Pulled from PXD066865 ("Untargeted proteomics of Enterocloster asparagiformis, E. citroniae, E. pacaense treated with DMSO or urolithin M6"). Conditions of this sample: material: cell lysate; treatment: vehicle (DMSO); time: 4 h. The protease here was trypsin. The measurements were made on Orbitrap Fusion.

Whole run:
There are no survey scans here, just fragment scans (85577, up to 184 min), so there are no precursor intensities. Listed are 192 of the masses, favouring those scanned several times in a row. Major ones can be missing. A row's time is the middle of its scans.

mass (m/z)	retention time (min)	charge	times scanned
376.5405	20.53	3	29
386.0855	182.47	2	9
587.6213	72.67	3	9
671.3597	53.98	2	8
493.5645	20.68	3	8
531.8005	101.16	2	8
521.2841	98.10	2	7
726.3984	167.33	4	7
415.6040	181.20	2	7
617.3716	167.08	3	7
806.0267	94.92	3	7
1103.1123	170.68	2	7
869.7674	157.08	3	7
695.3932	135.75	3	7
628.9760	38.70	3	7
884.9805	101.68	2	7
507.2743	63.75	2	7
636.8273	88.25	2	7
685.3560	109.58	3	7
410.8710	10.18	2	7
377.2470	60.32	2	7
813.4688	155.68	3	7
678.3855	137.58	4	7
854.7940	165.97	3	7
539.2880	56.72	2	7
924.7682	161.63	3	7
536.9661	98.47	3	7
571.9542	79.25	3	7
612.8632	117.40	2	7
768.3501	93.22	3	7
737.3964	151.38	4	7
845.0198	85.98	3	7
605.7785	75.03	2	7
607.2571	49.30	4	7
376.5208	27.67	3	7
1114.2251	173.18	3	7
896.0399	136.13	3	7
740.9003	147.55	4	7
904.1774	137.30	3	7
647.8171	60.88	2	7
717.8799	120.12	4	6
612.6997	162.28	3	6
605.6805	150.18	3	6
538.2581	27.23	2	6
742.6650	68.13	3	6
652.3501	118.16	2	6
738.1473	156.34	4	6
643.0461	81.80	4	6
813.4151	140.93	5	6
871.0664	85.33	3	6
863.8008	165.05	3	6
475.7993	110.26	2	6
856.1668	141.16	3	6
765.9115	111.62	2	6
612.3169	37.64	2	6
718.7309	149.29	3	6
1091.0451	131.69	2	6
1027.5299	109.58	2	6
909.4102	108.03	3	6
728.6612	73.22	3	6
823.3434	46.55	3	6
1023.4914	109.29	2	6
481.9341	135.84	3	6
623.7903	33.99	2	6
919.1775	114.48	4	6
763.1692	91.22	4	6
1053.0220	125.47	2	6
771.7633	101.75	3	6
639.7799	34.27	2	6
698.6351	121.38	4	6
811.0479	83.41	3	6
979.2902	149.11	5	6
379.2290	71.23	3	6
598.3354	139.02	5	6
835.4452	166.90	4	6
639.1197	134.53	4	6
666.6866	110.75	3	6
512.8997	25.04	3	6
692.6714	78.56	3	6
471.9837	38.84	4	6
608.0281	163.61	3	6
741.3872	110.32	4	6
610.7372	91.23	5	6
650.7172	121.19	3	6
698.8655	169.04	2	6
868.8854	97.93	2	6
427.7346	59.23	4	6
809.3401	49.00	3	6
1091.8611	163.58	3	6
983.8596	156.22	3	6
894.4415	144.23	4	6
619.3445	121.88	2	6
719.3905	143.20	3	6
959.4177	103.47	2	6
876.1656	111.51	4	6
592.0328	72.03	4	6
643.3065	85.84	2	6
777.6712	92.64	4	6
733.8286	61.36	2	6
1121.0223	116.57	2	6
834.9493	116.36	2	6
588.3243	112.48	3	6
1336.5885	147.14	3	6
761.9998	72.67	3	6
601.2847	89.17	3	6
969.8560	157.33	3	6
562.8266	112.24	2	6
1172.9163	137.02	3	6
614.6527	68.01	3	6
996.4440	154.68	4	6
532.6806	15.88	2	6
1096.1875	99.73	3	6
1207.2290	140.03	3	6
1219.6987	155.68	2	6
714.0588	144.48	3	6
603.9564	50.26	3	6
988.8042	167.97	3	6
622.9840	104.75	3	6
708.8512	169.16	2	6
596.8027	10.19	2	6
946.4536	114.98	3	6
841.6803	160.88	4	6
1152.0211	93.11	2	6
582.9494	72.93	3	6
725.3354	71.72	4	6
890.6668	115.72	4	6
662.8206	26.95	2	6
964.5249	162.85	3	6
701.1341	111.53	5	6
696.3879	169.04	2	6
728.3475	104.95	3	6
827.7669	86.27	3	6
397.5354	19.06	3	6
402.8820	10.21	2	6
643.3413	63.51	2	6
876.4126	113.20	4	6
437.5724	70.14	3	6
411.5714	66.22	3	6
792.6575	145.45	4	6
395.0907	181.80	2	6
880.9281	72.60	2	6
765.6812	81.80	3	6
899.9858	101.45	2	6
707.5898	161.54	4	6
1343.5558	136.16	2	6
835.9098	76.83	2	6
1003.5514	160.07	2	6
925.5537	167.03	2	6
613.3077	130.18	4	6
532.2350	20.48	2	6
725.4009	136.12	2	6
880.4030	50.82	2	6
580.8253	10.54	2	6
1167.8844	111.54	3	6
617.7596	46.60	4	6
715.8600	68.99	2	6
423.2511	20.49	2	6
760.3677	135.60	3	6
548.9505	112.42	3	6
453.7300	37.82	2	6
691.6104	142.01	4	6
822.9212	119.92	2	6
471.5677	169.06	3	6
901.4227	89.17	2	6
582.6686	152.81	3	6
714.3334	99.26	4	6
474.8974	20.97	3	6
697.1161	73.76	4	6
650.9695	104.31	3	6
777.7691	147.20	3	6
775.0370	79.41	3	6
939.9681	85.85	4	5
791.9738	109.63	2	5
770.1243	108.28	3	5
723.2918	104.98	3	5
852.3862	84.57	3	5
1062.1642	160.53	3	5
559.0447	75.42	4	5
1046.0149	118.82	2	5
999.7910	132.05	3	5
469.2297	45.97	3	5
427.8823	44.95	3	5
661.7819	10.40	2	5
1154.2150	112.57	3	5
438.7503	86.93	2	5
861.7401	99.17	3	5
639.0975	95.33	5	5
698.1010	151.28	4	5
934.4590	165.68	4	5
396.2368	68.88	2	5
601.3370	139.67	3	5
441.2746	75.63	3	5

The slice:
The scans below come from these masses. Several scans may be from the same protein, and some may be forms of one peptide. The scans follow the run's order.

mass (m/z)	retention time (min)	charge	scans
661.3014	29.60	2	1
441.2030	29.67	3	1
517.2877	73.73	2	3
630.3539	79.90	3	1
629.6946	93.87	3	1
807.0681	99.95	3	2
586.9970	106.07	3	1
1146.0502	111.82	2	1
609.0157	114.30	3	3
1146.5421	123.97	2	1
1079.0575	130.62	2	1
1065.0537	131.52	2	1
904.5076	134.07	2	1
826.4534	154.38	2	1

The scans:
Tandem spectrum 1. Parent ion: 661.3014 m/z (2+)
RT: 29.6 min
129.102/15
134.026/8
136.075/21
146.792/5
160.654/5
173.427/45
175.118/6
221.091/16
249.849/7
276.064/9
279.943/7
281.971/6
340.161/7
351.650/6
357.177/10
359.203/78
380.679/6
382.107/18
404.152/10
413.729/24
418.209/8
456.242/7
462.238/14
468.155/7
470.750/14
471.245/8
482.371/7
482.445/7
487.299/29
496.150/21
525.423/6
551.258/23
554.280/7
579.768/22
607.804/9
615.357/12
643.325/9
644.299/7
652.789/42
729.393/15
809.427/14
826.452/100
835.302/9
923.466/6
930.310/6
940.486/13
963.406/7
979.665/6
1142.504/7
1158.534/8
Likeliest peptide: YGC[+58.0055]NPNQKPSR (0.90)
Fragment ions:
mz,ion
826.452,y7
359.203,y3
652.789,precursor-NH3++
487.299,y4
413.729,y7++
551.258,y9++
579.768,y10++
136.075,immonium Y
496.150,b4
382.107,b3
221.091,b2
729.393,y6
809.427,y7-NH3
462.238,y8-NH3++
470.750,y8++
940.486,y8
615.357,y5
276.064,int. C[+58.0055]N
835.302,b7
1158.534,y10
963.406,b8
468.155,a4
340.161,int. PNQ
175.118,y1
923.466,y8-NH3

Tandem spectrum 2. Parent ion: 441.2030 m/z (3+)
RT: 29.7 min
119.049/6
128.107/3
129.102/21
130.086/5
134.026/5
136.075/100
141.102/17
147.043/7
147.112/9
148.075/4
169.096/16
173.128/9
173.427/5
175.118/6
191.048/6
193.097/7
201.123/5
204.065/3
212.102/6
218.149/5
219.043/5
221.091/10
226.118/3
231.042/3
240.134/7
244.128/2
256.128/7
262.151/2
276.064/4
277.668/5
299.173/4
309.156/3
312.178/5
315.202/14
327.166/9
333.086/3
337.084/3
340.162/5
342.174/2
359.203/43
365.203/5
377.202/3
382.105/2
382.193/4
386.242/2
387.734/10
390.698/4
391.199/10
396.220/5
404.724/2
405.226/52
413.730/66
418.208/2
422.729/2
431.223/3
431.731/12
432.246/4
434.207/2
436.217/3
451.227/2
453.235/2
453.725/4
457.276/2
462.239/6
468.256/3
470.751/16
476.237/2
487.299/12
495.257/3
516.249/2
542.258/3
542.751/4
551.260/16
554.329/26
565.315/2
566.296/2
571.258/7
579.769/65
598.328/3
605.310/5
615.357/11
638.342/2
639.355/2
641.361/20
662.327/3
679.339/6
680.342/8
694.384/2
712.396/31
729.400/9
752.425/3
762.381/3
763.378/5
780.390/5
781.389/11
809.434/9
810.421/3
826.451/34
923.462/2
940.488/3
The same neutral mass as scan 1, at another charge and at about the same time. Recurring here: scan 1's y5, y6, y7, y7++, y8, y8++, y9++ and y10++.
Likeliest peptide: YGC[+58.0055]NPNQKPSR (0.90)
Fragment ions:
mz,ion
136.075,immonium Y
413.730,y7++
579.769,y10++
359.203,y3
826.451,y7
551.260,y9++
470.751,y8++
487.299,y4
615.357,y5
221.091,b2
729.400,y6
571.258,y10-NH3++
193.097,a2
175.118,y1
462.239,y8-NH3++
212.102,int. NP
191.048,int. GC[+58.0055]-CO
340.162,int. PNQ
219.043,int. GC[+58.0055]
365.203,y6++
276.064,int. C[+58.0055]N
299.173,y5-H2O++
940.488,y8
468.256,int. PNQK
333.086,int. GC[+58.0055]N
598.328,y5-NH3
542.258,y9-H2O++
262.151,y2
382.105,b3
923.462,y8-NH3
342.174,y3-NH3
404.724,y7-H2O++

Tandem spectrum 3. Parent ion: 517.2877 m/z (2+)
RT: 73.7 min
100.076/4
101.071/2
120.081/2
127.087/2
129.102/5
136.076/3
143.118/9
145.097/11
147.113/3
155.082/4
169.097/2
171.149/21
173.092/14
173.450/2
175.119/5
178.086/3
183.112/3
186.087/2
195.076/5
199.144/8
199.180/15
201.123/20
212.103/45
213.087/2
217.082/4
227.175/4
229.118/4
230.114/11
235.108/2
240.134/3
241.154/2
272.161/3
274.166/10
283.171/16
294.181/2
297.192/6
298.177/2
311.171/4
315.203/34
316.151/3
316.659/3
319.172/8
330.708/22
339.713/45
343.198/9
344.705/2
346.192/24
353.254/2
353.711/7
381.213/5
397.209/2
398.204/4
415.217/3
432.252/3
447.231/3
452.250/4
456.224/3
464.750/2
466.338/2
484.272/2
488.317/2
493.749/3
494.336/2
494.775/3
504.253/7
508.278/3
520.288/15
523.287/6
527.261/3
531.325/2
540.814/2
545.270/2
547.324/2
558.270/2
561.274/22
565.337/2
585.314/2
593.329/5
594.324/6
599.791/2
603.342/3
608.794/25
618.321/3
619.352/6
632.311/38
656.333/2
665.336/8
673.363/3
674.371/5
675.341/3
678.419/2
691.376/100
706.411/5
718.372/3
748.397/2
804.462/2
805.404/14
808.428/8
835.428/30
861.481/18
Likeliest peptide: ATGLPAAASFK (0.99)
Fragment ions:
mz,ion
691.376,y7
212.103,b3-H2O
315.203,a4
346.192,y7++
861.481,y9
173.092,b2
230.114,b3
145.097,a2
343.198,b4
523.287,y5
594.324,y6
129.102,y1-H2O
381.213,y3
398.204,int. PAAAS
155.082,b2-H2O
311.171,int. PAAA
452.250,y4
147.113,y1
508.278,precursor-H2O++
240.134,int. PAA
272.161,int. TGL
673.363,y7-H2O
545.270,int. PAAASF
804.462,y8
120.081,immonium F
294.181,y2
Probable second peptide in the scan: VVSEVPFTR, 2+, precursor 517.29. Ions: y1 175.119, b2 199.144, b4 415.217, y4 520.288, y5 619.352, y6 748.397, y7 835.428

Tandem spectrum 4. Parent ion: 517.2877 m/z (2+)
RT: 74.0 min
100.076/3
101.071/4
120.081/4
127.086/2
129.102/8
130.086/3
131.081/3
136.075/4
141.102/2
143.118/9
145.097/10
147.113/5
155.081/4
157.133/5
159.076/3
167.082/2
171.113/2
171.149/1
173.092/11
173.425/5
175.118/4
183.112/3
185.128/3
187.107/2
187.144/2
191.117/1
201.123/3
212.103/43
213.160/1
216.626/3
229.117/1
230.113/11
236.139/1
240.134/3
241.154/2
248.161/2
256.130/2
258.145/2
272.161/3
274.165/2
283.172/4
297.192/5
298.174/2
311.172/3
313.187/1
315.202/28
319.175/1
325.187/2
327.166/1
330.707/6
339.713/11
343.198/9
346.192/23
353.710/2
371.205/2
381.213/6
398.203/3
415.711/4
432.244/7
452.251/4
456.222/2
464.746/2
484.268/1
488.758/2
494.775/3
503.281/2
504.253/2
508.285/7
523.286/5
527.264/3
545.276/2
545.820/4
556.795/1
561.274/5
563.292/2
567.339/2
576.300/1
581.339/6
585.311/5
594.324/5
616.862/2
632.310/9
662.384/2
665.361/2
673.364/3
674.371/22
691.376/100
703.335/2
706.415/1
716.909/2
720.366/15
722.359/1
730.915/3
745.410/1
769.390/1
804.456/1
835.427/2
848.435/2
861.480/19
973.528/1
The same precursor as scan 3 and at about the same time. The peaks in common include scan 3's y3, y4, y5, y6, y7, y7++, y8 and y9.
Likeliest peptide: ATGLPAAASFK (0.99)
Fragment ions:
mz,ion
691.376,y7
212.103,b3-H2O
315.202,a4
346.192,y7++
861.480,y9
173.092,b2
230.113,b3
145.097,a2
143.118,int. GL-CO
343.198,b4
129.102,y1-H2O
508.285,precursor-H2O++
381.213,y3
523.286,y5
147.113,y1
594.324,y6
155.081,b2-H2O
120.081,immonium F
452.251,y4
311.172,int. PAAA
673.364,y7-H2O
398.203,int. PAAAS
272.161,int. TGL
240.134,int. PAA
159.076,int. TG
130.086,y1-NH3
131.081,int. TG-CO
171.113,int. GL
325.187,b4-H2O
804.456,y8

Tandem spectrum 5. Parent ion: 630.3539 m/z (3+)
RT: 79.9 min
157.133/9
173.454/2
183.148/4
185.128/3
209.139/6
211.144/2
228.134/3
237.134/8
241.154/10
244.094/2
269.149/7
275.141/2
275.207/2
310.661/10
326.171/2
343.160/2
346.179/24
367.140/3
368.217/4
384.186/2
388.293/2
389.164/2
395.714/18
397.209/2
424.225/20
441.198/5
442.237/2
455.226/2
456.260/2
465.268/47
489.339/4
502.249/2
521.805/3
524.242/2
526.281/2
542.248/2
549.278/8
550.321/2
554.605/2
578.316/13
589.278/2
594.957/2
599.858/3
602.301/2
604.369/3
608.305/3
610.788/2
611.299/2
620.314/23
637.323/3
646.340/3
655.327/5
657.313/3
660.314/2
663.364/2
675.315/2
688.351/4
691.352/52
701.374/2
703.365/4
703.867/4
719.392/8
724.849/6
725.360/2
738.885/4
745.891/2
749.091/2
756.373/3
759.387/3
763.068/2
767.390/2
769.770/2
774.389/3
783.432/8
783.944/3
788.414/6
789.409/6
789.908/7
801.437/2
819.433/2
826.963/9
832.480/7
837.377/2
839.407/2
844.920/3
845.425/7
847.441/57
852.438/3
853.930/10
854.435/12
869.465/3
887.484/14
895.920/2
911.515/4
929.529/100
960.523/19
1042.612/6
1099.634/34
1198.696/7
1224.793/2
Likeliest peptide: HVSPAGAAVGLPLDDTLKK (0.99)
Fragment ions:
mz,ion
929.529,y8
847.441,b10
691.352,b8
465.268,y8++
1099.634,y10
346.179,b8++
620.314,b7
424.225,b10++
960.523,b11
395.714,b9++
310.661,b7++
826.963,y17++
719.392,y6
549.278,b6
237.134,b2
832.480,y7
1198.696,y11
1042.612,y9
209.139,a2
441.198,int. PLDD
655.327,int. PLDDTL
489.339,y4
911.515,y8-H2O
183.148,int. LP-CO
228.134,int. AVG
604.369,y5
599.858,y11++
521.805,y9++
550.321,y10++
275.207,y2
542.248,int. PLDDT
211.144,int. LP
326.171,int. PLD
275.141,b6++
456.260,y8-H2O++
602.301,b7-H2O
388.293,y3

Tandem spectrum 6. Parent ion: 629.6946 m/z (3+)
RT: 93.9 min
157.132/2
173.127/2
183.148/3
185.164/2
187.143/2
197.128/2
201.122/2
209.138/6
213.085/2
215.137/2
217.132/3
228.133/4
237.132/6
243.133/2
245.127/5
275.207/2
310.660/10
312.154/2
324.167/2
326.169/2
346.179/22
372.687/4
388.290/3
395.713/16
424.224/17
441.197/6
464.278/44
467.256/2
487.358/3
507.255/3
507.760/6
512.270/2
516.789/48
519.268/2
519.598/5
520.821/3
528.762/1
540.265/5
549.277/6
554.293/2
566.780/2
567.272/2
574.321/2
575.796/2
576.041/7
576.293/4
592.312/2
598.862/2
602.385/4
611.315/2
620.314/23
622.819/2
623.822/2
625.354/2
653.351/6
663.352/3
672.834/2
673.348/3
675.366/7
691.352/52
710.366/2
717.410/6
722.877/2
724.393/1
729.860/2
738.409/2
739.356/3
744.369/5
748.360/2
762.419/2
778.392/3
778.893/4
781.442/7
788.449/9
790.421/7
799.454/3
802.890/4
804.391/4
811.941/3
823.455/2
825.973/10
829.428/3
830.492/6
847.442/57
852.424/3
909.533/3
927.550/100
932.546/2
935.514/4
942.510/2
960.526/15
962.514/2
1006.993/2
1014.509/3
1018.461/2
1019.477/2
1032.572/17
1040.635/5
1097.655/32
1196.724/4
Likeliest peptide: HVSPAGAAVGLPLDDVLKK (0.99)
Fragment ions:
mz,ion
927.550,y8
847.442,b10
691.352,b8
464.278,y8++
1097.655,y10
620.314,b7
346.179,b8++
424.224,b10++
395.713,b9++
960.526,b11
310.660,b7++
825.973,y17++
790.421,b9
830.492,y7
441.197,int. PLDD
549.277,b6
653.351,int. PLDDVL
237.132,b2
717.410,y6
209.138,a2
1040.635,y9
540.265,int. PLDDV
1196.724,y11
602.385,y5
228.133,int. AVG
487.358,y4
829.428,b10-H2O
663.352,a8
909.533,y8-H2O
520.821,y9++
673.348,b8-H2O
388.290,y3
275.207,y2
326.169,int. PLD
598.862,y11++
942.510,b11-H2O
324.167,b3
762.419,a9

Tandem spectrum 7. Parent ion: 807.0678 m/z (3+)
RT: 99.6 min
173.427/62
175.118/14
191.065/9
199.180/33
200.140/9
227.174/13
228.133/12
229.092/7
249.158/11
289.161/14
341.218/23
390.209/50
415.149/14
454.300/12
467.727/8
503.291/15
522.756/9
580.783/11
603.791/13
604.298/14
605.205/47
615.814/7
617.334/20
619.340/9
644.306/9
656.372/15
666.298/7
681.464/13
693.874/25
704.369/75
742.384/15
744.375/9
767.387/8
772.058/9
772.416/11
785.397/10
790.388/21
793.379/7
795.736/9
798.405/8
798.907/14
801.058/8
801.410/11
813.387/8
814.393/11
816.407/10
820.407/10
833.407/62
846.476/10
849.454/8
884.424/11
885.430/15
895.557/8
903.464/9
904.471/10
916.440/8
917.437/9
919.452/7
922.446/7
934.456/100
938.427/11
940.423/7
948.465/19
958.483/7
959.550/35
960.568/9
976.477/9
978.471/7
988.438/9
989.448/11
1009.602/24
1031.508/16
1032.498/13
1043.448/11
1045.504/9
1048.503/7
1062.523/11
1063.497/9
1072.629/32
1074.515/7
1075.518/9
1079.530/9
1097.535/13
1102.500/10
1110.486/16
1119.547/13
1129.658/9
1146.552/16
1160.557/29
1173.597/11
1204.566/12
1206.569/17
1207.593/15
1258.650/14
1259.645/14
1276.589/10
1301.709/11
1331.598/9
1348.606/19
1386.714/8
Likeliest peptide: KNGNYNVIQIDPDYEPAAIER (0.90)
Fragment ions:
mz,ion
1160.557,y10
790.388,b7
948.465,y8
1031.508,b9
656.372,y6
1259.645,b11
175.118,y1
580.783,y10++
904.471,b8 iso1
903.464,b8
1045.504,y9-H2O
1063.497,y9
801.058,precursor-H2O+++
922.446,b16-NH3++
Probable second peptide in the scan: LLNLKVDYIGGDGQTESNITNR, 3+, precursor 807.42. Ions: b2 227.174, y2 289.161, b3 341.218, y3 390.209, b4 454.300, y4 503.291, y5 617.334, b6 681.464, y6 704.369, y7 833.407, y8 934.456, b8 959.550, b10 1129.658, b12 1301.709, y13 1348.606

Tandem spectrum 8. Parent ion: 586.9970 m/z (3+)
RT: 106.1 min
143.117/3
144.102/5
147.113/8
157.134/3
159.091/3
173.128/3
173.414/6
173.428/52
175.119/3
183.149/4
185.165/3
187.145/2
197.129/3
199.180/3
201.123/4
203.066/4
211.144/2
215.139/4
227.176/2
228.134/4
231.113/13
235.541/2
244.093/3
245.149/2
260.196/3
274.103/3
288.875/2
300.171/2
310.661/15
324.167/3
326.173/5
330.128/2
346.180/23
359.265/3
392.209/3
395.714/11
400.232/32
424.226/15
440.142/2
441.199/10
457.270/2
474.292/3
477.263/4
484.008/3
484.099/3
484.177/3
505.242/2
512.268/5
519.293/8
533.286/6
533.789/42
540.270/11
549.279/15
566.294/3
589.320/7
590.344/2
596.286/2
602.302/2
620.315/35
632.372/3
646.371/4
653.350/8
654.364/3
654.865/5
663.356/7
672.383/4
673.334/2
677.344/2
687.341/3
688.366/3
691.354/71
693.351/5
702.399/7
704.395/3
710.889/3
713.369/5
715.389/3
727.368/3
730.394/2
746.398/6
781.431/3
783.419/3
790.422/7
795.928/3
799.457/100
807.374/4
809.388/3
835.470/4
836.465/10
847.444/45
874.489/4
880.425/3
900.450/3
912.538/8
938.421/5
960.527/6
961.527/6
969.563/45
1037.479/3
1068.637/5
Compared with scan 6, the neutral mass is about 128.09 Da lighter. The peaks in common include that scan's b7++, b8, b8++, b9, b9++, b10, b10++ and b11. Moved by the same mass: that scan's y2 to 147.113 (y1 here), y3 to 260.196 (y2 here), y4 to 359.265 (y3 here), y5 to 474.292 (y4 here), y6 to 589.320 (y5 here).
Likeliest peptide: HVSPAGAAVGLPLDDVLK (0.99)
Fragment ions:
mz,ion
799.457,y7
691.354,b8
847.444,b10
969.563,y9
620.315,b7
400.232,y7++
346.180,b8++
549.279,b6
424.226,b10++
310.661,b7++
540.270,int. PLDDV
395.714,b9++
441.199,int. PLDD
653.350,int. PLDDVL
147.113,y1
912.538,y8
790.422,b9
589.320,y5
663.356,a8
702.399,y6
961.527,b11 iso1
960.527,b11
1068.637,y10
326.173,int. PLD
183.149,int. LP-CO
228.134,int. AVG
324.167,b3
474.292,y4
260.196,y2
359.265,y3
602.302,b7-H2O
457.270,y4-NH3
211.144,int. LP
330.128,int. DDV

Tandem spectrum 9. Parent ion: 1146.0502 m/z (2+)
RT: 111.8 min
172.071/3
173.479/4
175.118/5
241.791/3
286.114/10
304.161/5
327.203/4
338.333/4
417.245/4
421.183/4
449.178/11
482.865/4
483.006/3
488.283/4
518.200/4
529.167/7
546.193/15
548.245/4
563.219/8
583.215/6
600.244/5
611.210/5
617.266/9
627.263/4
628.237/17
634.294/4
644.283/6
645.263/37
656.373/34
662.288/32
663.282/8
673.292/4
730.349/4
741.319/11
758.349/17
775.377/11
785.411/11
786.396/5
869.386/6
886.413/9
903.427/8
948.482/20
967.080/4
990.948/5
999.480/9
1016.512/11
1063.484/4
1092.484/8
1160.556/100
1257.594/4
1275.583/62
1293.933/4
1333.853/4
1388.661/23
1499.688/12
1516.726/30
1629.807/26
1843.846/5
Compared with scan 7, this peptide measures about 128.10 Da lighter. The peaks in common include scan 7's y1, y6, y8 and y10. Shifted by that mass: that scan's b7 to 662.288 (b6 here), b8 to 775.377 (b7 here), b9 to 903.427 (b8 here).
Likeliest peptide: NGNYNVIQIDPDYEPAAIER (0.99)
Fragment ions:
mz,ion
1160.556,y10
1275.583,y11
645.263,b6-NH3
656.373,y6
662.288,b6
1516.726,y13
1629.807,y14
1388.661,y12
948.482,y8
758.349,b7-NH3
546.193,b5-NH3
1499.688,y13-NH3
449.178,b4
1016.512,b9
785.411,y7
775.377,b7
286.114,b3
886.413,b8-NH3
999.480,b9-NH3
903.427,b8
563.219,b5
644.283,b6-H2O
304.161,y2
175.118,y1
417.245,y3
421.183,a4
327.203,int. NVI
634.294,a6
488.283,y4
172.071,b2

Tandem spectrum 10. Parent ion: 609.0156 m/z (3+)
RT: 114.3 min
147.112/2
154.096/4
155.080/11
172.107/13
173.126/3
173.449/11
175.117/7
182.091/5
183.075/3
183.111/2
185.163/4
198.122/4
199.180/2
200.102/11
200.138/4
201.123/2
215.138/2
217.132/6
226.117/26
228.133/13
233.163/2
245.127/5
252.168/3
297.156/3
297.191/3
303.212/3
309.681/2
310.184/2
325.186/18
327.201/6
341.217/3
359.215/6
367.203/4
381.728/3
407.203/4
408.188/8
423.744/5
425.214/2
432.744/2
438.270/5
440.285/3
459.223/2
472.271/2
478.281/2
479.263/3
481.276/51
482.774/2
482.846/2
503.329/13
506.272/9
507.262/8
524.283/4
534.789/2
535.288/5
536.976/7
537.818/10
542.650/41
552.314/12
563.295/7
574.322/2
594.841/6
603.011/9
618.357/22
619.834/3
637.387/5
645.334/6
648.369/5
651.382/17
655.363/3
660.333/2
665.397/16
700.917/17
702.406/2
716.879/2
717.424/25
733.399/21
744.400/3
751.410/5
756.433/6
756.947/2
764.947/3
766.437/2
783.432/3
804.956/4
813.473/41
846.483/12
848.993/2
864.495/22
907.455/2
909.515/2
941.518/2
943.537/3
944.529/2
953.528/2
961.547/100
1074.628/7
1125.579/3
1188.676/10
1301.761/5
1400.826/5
Likeliest peptide: QAPQVLNLPFVDSIKR (0.99)
Fragment ions:
mz,ion
961.547,b9
481.276,y8++
542.650,y14+++
813.473,y14++
226.117,int. PQ
717.424,y6
864.495,b8
618.357,y5
733.399,b7-H2O
325.186,int. PQV
651.382,y11++
700.917,y12++
665.397,int. PQVLNL
172.107,a2
503.329,y4
228.133,int. QV
846.483,b8-H2O
552.314,int. PQVLN
200.102,b2
1188.676,y10
537.818,y9++
603.011,precursor-H2O+++
506.272,b5-H2O
408.188,b4-NH3
507.262,b5-NH3
1074.628,y9
175.117,y1
756.433,y13-NH3++
594.841,y10++
217.132,int. PF-CO
327.201,int. VLN
359.215,y6++
438.270,int. PQVL
423.744,y7-H2O++
751.410,b7
1301.761,y11
182.091,b2-H2O
245.127,int. PF
1400.826,y12
524.283,b5
200.138,y3-NH3++
804.956,y14-NH3++
407.203,b4-H2O
198.122,int. PQ-CO
341.217,int. QVL
183.075,b2-NH3
440.285,int. VLNL
764.947,y13++
173.126,int. SI-CO
303.212,y2
252.168,y4++
943.537,b9-H2O
297.156,b3
183.111,int. SI-H2O
944.529,b9-NH3
459.223,int. PFVD
309.681,y5++
472.271,y8-H2O++
425.214,b4
848.993,y15++
201.123,int. SI

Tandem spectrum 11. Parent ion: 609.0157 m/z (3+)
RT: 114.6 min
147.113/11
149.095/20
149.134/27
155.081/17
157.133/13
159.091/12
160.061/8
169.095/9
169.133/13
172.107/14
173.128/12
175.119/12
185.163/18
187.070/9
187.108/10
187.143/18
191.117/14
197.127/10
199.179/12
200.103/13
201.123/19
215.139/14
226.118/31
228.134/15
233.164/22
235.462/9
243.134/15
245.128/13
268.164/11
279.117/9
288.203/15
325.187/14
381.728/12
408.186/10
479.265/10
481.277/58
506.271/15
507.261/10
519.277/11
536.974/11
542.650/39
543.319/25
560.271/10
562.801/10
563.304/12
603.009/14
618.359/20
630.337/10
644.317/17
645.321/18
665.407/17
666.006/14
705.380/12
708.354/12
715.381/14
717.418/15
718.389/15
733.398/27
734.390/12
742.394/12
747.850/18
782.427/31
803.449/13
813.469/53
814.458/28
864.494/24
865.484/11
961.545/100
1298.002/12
The same precursor as scan 10 and at about the same time. The peaks in common include that scan's b8, b9, y1, y5, y6, y8++, y14++ and y14+++.
Likeliest peptide: QAPQVLNLPFVDSIKR (0.90)
Fragment ions:
mz,ion
961.545,b9
481.277,y8++
813.469,y14++
542.650,y14+++
733.398,b7-H2O
864.494,b8
618.359,y5
506.271,b5-H2O
717.418,y6
325.187,int. PQV
172.107,a2
603.009,precursor-H2O+++
200.103,b2
175.119,y1
507.261,b5-NH3
408.186,b4-NH3

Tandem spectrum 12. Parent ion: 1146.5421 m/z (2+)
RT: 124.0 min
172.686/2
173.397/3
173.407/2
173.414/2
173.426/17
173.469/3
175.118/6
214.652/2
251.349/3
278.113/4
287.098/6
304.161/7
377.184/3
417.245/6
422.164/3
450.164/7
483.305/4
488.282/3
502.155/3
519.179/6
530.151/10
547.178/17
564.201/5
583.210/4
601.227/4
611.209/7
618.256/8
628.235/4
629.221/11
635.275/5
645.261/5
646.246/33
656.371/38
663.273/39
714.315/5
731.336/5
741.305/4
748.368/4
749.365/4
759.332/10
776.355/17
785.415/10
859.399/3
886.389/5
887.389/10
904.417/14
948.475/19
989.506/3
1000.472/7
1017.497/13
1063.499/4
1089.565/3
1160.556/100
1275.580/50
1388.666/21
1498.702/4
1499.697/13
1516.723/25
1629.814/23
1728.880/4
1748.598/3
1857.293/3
Compared with scan 9, this peptide measures about 0.98 Da heavier. Recurring here: that scan's y6, y7, y8, y10, y11, y12, y13 and y14. Moved by the same mass: that scan's b3 to 287.098, b4 to 450.164, b5 to 564.201, b6 to 663.273, b7 to 776.355.
Likeliest peptide: N[Deamidated]GNYNVIQIDPDYEPAAIER (0.80); alternatively NGN[Deamidated]YNVIQIDPDYEPAAIER (0.20)
Fragment ions under the best match:
mz,ion
1160.556,y10
1275.580,y11
663.273,b6
656.371,y6
646.246,b6-NH3
1516.723,y13
1629.814,y14
1388.666,y12
948.475,y8
776.355,b7
547.178,b5-NH3
904.417,b8
1017.497,b9
1499.697,y13-NH3
887.389,b8-NH3
759.332,b7-NH3
785.415,y7
450.164,b4
304.161,y2
1000.472,b9-NH3
175.118,y1
287.098,b3
417.245,y3
635.275,a6
564.201,b5
645.261,b6-H2O
1498.702,y13-H2O
1063.499,y9
278.113,int. NY
1728.880,y15
989.506,a9
488.282,y4
422.164,a4
377.184,int. YNV

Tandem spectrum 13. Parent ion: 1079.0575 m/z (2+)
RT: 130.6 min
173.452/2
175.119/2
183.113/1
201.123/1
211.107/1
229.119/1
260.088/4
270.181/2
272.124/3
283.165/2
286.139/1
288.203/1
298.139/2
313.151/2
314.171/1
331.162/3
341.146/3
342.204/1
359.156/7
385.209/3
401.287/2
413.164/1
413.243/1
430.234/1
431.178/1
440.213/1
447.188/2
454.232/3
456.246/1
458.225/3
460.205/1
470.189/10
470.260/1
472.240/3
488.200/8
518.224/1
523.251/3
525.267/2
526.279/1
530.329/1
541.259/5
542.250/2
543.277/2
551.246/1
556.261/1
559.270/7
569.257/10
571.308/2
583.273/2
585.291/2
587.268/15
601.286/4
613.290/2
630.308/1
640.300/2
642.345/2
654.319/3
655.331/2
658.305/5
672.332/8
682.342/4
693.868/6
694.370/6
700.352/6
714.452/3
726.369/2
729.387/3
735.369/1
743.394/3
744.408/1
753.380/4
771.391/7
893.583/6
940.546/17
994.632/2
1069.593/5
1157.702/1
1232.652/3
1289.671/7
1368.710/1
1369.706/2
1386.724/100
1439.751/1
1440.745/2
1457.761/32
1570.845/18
Likeliest peptide: EVSDGVIAPGYEPEALEILR (0.99)
Fragment ions:
mz,ion
1386.724,y12
1457.761,y13
1570.845,y14
940.546,y8
587.268,b6
470.189,b5-H2O
569.257,b6-H2O
488.200,b5
771.391,b8
359.156,int. VSDG
559.270,a6
1289.671,y11
700.352,b7
694.370,y12++ iso1
693.868,y12++
1069.593,y9
682.342,b7-H2O
753.380,b8-H2O
260.088,int. SDG
272.124,int. DGV
385.209,int. DGVI
714.452,y6
729.387,y13++
743.394,a8
1232.652,y10
401.287,y3
447.188,int. PGYE
298.139,b3-H2O
1440.745,y13-NH3
1369.706,y12-NH3
270.181,int. GVI
175.119,y1
530.329,y4
1439.751,y13-H2O
201.123,a2
314.171,int. EAL
1368.710,y12-H2O
288.203,y2
229.119,b2
413.164,b4-H2O
431.178,b4
460.205,a5
211.107,b2-H2O

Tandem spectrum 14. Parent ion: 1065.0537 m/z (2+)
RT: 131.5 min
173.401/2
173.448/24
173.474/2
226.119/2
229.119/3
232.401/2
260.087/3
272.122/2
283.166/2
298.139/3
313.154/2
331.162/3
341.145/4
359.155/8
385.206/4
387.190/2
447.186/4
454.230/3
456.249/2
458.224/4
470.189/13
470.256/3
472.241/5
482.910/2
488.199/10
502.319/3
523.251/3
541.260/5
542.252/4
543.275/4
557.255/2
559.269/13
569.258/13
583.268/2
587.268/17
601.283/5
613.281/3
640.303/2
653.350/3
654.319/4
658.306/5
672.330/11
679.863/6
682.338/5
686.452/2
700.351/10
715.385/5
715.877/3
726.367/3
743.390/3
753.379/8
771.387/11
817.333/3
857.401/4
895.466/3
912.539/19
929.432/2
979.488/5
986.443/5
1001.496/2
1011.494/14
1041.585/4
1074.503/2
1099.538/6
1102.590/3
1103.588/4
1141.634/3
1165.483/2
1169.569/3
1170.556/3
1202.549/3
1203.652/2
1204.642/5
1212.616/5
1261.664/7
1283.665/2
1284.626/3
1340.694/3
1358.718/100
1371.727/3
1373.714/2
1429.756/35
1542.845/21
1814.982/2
Likeliest peptide: EVSDGVIAPGYEPEALELLK (0.70); alternatively EVSDGVIAPGYEPEALEILK (0.30)
Fragment ions under the best match:
mz,ion
1358.718,y12
1429.756,y13
1542.845,y14
912.539,y8
587.268,b6
569.258,b6-H2O
470.189,b5-H2O
559.269,a6
771.387,b8
488.199,b5
700.351,b7
753.379,b8-H2O
359.155,int. VSDG
1261.664,y11
679.863,y12++
682.338,b7-H2O
1204.642,y10
715.385,y13++
447.186,int. PGYE
1041.585,y9
385.206,int. DGVI
298.139,b3-H2O
743.390,a8
260.087,int. SDG
502.319,y4
229.119,b2
1340.694,y12-H2O
653.350,int. PEALEL
272.122,int. DGV
686.452,y6
226.119,int. APG

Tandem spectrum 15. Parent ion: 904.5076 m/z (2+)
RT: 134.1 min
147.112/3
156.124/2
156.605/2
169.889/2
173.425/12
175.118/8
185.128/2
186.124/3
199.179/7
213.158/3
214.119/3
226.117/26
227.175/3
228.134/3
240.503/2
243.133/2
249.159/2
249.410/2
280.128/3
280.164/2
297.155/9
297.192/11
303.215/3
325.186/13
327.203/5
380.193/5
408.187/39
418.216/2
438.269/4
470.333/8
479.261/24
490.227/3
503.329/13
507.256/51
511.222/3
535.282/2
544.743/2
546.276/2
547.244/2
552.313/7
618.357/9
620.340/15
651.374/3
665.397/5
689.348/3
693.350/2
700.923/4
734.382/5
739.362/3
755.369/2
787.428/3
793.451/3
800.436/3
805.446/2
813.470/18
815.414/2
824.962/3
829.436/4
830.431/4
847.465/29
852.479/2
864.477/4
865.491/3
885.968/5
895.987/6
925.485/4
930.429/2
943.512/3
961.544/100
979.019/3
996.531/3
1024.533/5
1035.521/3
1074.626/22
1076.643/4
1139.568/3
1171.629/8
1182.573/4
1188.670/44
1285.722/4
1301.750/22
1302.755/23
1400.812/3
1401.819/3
Compared with scan 10, this peptide measures about 17.02 Da lighter. Recurring here: that scan's y4, y5, y9, y10, y11, y11++, y12 and y14++. Shifted by that mass: that scan's b3 to 280.128, b4 to 408.187, b5 to 507.256, b7 to 734.382, b8 to 847.465.
Likeliest peptide: [Gln->pyro-Glu]-QAPQVLNLPFVDSIKR (0.99)
Fragment ions:
mz,ion
961.544,y8
507.256,b5
1188.670,y10
408.187,b4
847.465,b8
226.117,int. PQ
479.261,a5
1302.755,y11 iso1
1074.626,y9
1301.750,y11
813.470,y14++
620.340,b6
503.329,y4
325.186,int. PQV
618.357,y5
297.155,int. APQ
175.118,y1
552.313,int. PQVLN
895.987,precursor-NH3++
734.382,b7
665.397,int. PQVLNL
327.203,int. VLN
380.193,a4
438.269,int. PQVL
830.431,b8-NH3
1401.819,y12 iso1
228.134,int. QV
1400.812,y12
280.128,b3
303.215,y2
490.227,b5-NH3
213.158,int. VL
651.374,y11++

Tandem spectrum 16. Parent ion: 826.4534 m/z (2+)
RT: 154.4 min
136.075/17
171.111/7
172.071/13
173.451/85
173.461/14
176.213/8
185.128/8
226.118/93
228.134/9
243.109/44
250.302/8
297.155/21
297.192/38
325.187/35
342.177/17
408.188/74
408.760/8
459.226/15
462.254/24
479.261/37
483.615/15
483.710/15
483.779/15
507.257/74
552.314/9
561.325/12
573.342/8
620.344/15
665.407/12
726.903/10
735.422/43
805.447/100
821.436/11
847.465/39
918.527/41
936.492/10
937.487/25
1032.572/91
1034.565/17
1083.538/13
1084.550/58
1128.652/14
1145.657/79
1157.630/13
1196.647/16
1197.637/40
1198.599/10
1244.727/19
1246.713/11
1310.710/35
Relative to scan 15, the neutral mass is about 156.11 Da lighter. Shared peaks include that scan's b4, b5, b6 and b8. Moved by the same mass: scan 15's y5 to 462.254 (y4 here), y8 to 805.447 (y7 here), y9 to 918.527 (y8 here), y10 to 1032.572 (y9 here), y11 to 1145.657 (y10 here).
Likeliest peptide: [Gln->pyro-Glu]-QAPQVLNLPFVDSIK (0.99)
Fragment ions:
mz,ion
805.447,y7
226.118,int. PQ
1032.572,y9
1145.657,y10
507.257,b5
408.188,b4
735.422,y13++
918.527,y8
847.465,b8
479.261,a5
325.187,int. PQV
462.254,y4
297.155,int. APQ
1244.727,y11
620.344,b6
459.226,int. PFVD
561.325,y5
726.903,y13-NH3++
228.134,int. QV
552.314,int. PQVLN

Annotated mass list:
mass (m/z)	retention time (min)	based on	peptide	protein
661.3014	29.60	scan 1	YGC[+58.0055]NPNQKPSR	Phosphoribosylaminoimidazolecarboxamide formyltransferase (A0ABV1DDF9)
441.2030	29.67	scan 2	YGC[+58.0055]NPNQKPSR	Phosphoribosylaminoimidazolecarboxamide formyltransferase (A0ABV1DDF9)
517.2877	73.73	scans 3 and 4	ATGLPAAASFK	Phosphoribosylaminoimidazolecarboxamide formyltransferase (A0ABV1DDF9)
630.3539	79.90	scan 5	HVSPAGAAVGLPLDDTLKK	a variant or close relative of Phosphoribosylaminoimidazolecarboxamide formyltransferase (A0ABV1DDF9)
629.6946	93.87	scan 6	HVSPAGAAVGLPLDDVLKK	Phosphoribosylaminoimidazolecarboxamide formyltransferase (A0ABV1DDF9)
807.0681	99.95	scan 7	KNGNYNVIQIDPDYEPAAIER	Phosphoribosylaminoimidazolecarboxamide formyltransferase (A0ABV1DDF9)
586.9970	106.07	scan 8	HVSPAGAAVGLPLDDVLK	Phosphoribosylaminoimidazolecarboxamide formyltransferase (A0ABV1DDF9)
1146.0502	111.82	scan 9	NGNYNVIQIDPDYEPAAIER	Phosphoribosylaminoimidazolecarboxamide formyltransferase (A0ABV1DDF9)
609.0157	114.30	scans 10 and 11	QAPQVLNLPFVDSIKR	a variant or close relative of Phosphoribosylaminoimidazolecarboxamide formyltransferase (A0ABV1DDF9)
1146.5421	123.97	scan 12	N[Deamidated]GNYNVIQIDPDYEPAAIER (site uncertain)	Phosphoribosylaminoimidazolecarboxamide formyltransferase (A0ABV1DDF9)
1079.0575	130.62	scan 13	EVSDGVIAPGYEPEALEILR	Phosphoribosylaminoimidazolecarboxamide formyltransferase (A0ABV1DDF9)
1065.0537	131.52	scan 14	EVSDGVIAPGYEPEALELLK (I or L uncertain)	a variant or close relative of Phosphoribosylaminoimidazolecarboxamide formyltransferase (A0ABV1DDF9)
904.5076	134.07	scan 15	[Gln->pyro-Glu]-QAPQVLNLPFVDSIKR	a variant or close relative of Phosphoribosylaminoimidazolecarboxamide formyltransferase (A0ABV1DDF9)
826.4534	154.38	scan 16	[Gln->pyro-Glu]-QAPQVLNLPFVDSIK	a variant or close relative of Phosphoribosylaminoimidazolecarboxamide formyltransferase (A0ABV1DDF9)

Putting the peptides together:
- Scans 1, 2, 3, 4, 5, 6, 7, 8, 9, 10, 11, 12, 13, 14, 15 and 16: 11 peptides of Phosphoribosylaminoimidazolecarboxamide formyltransferase (WMQ36_25980, A0ABV1DDF9, Enterocloster hominis) or of its close relatives.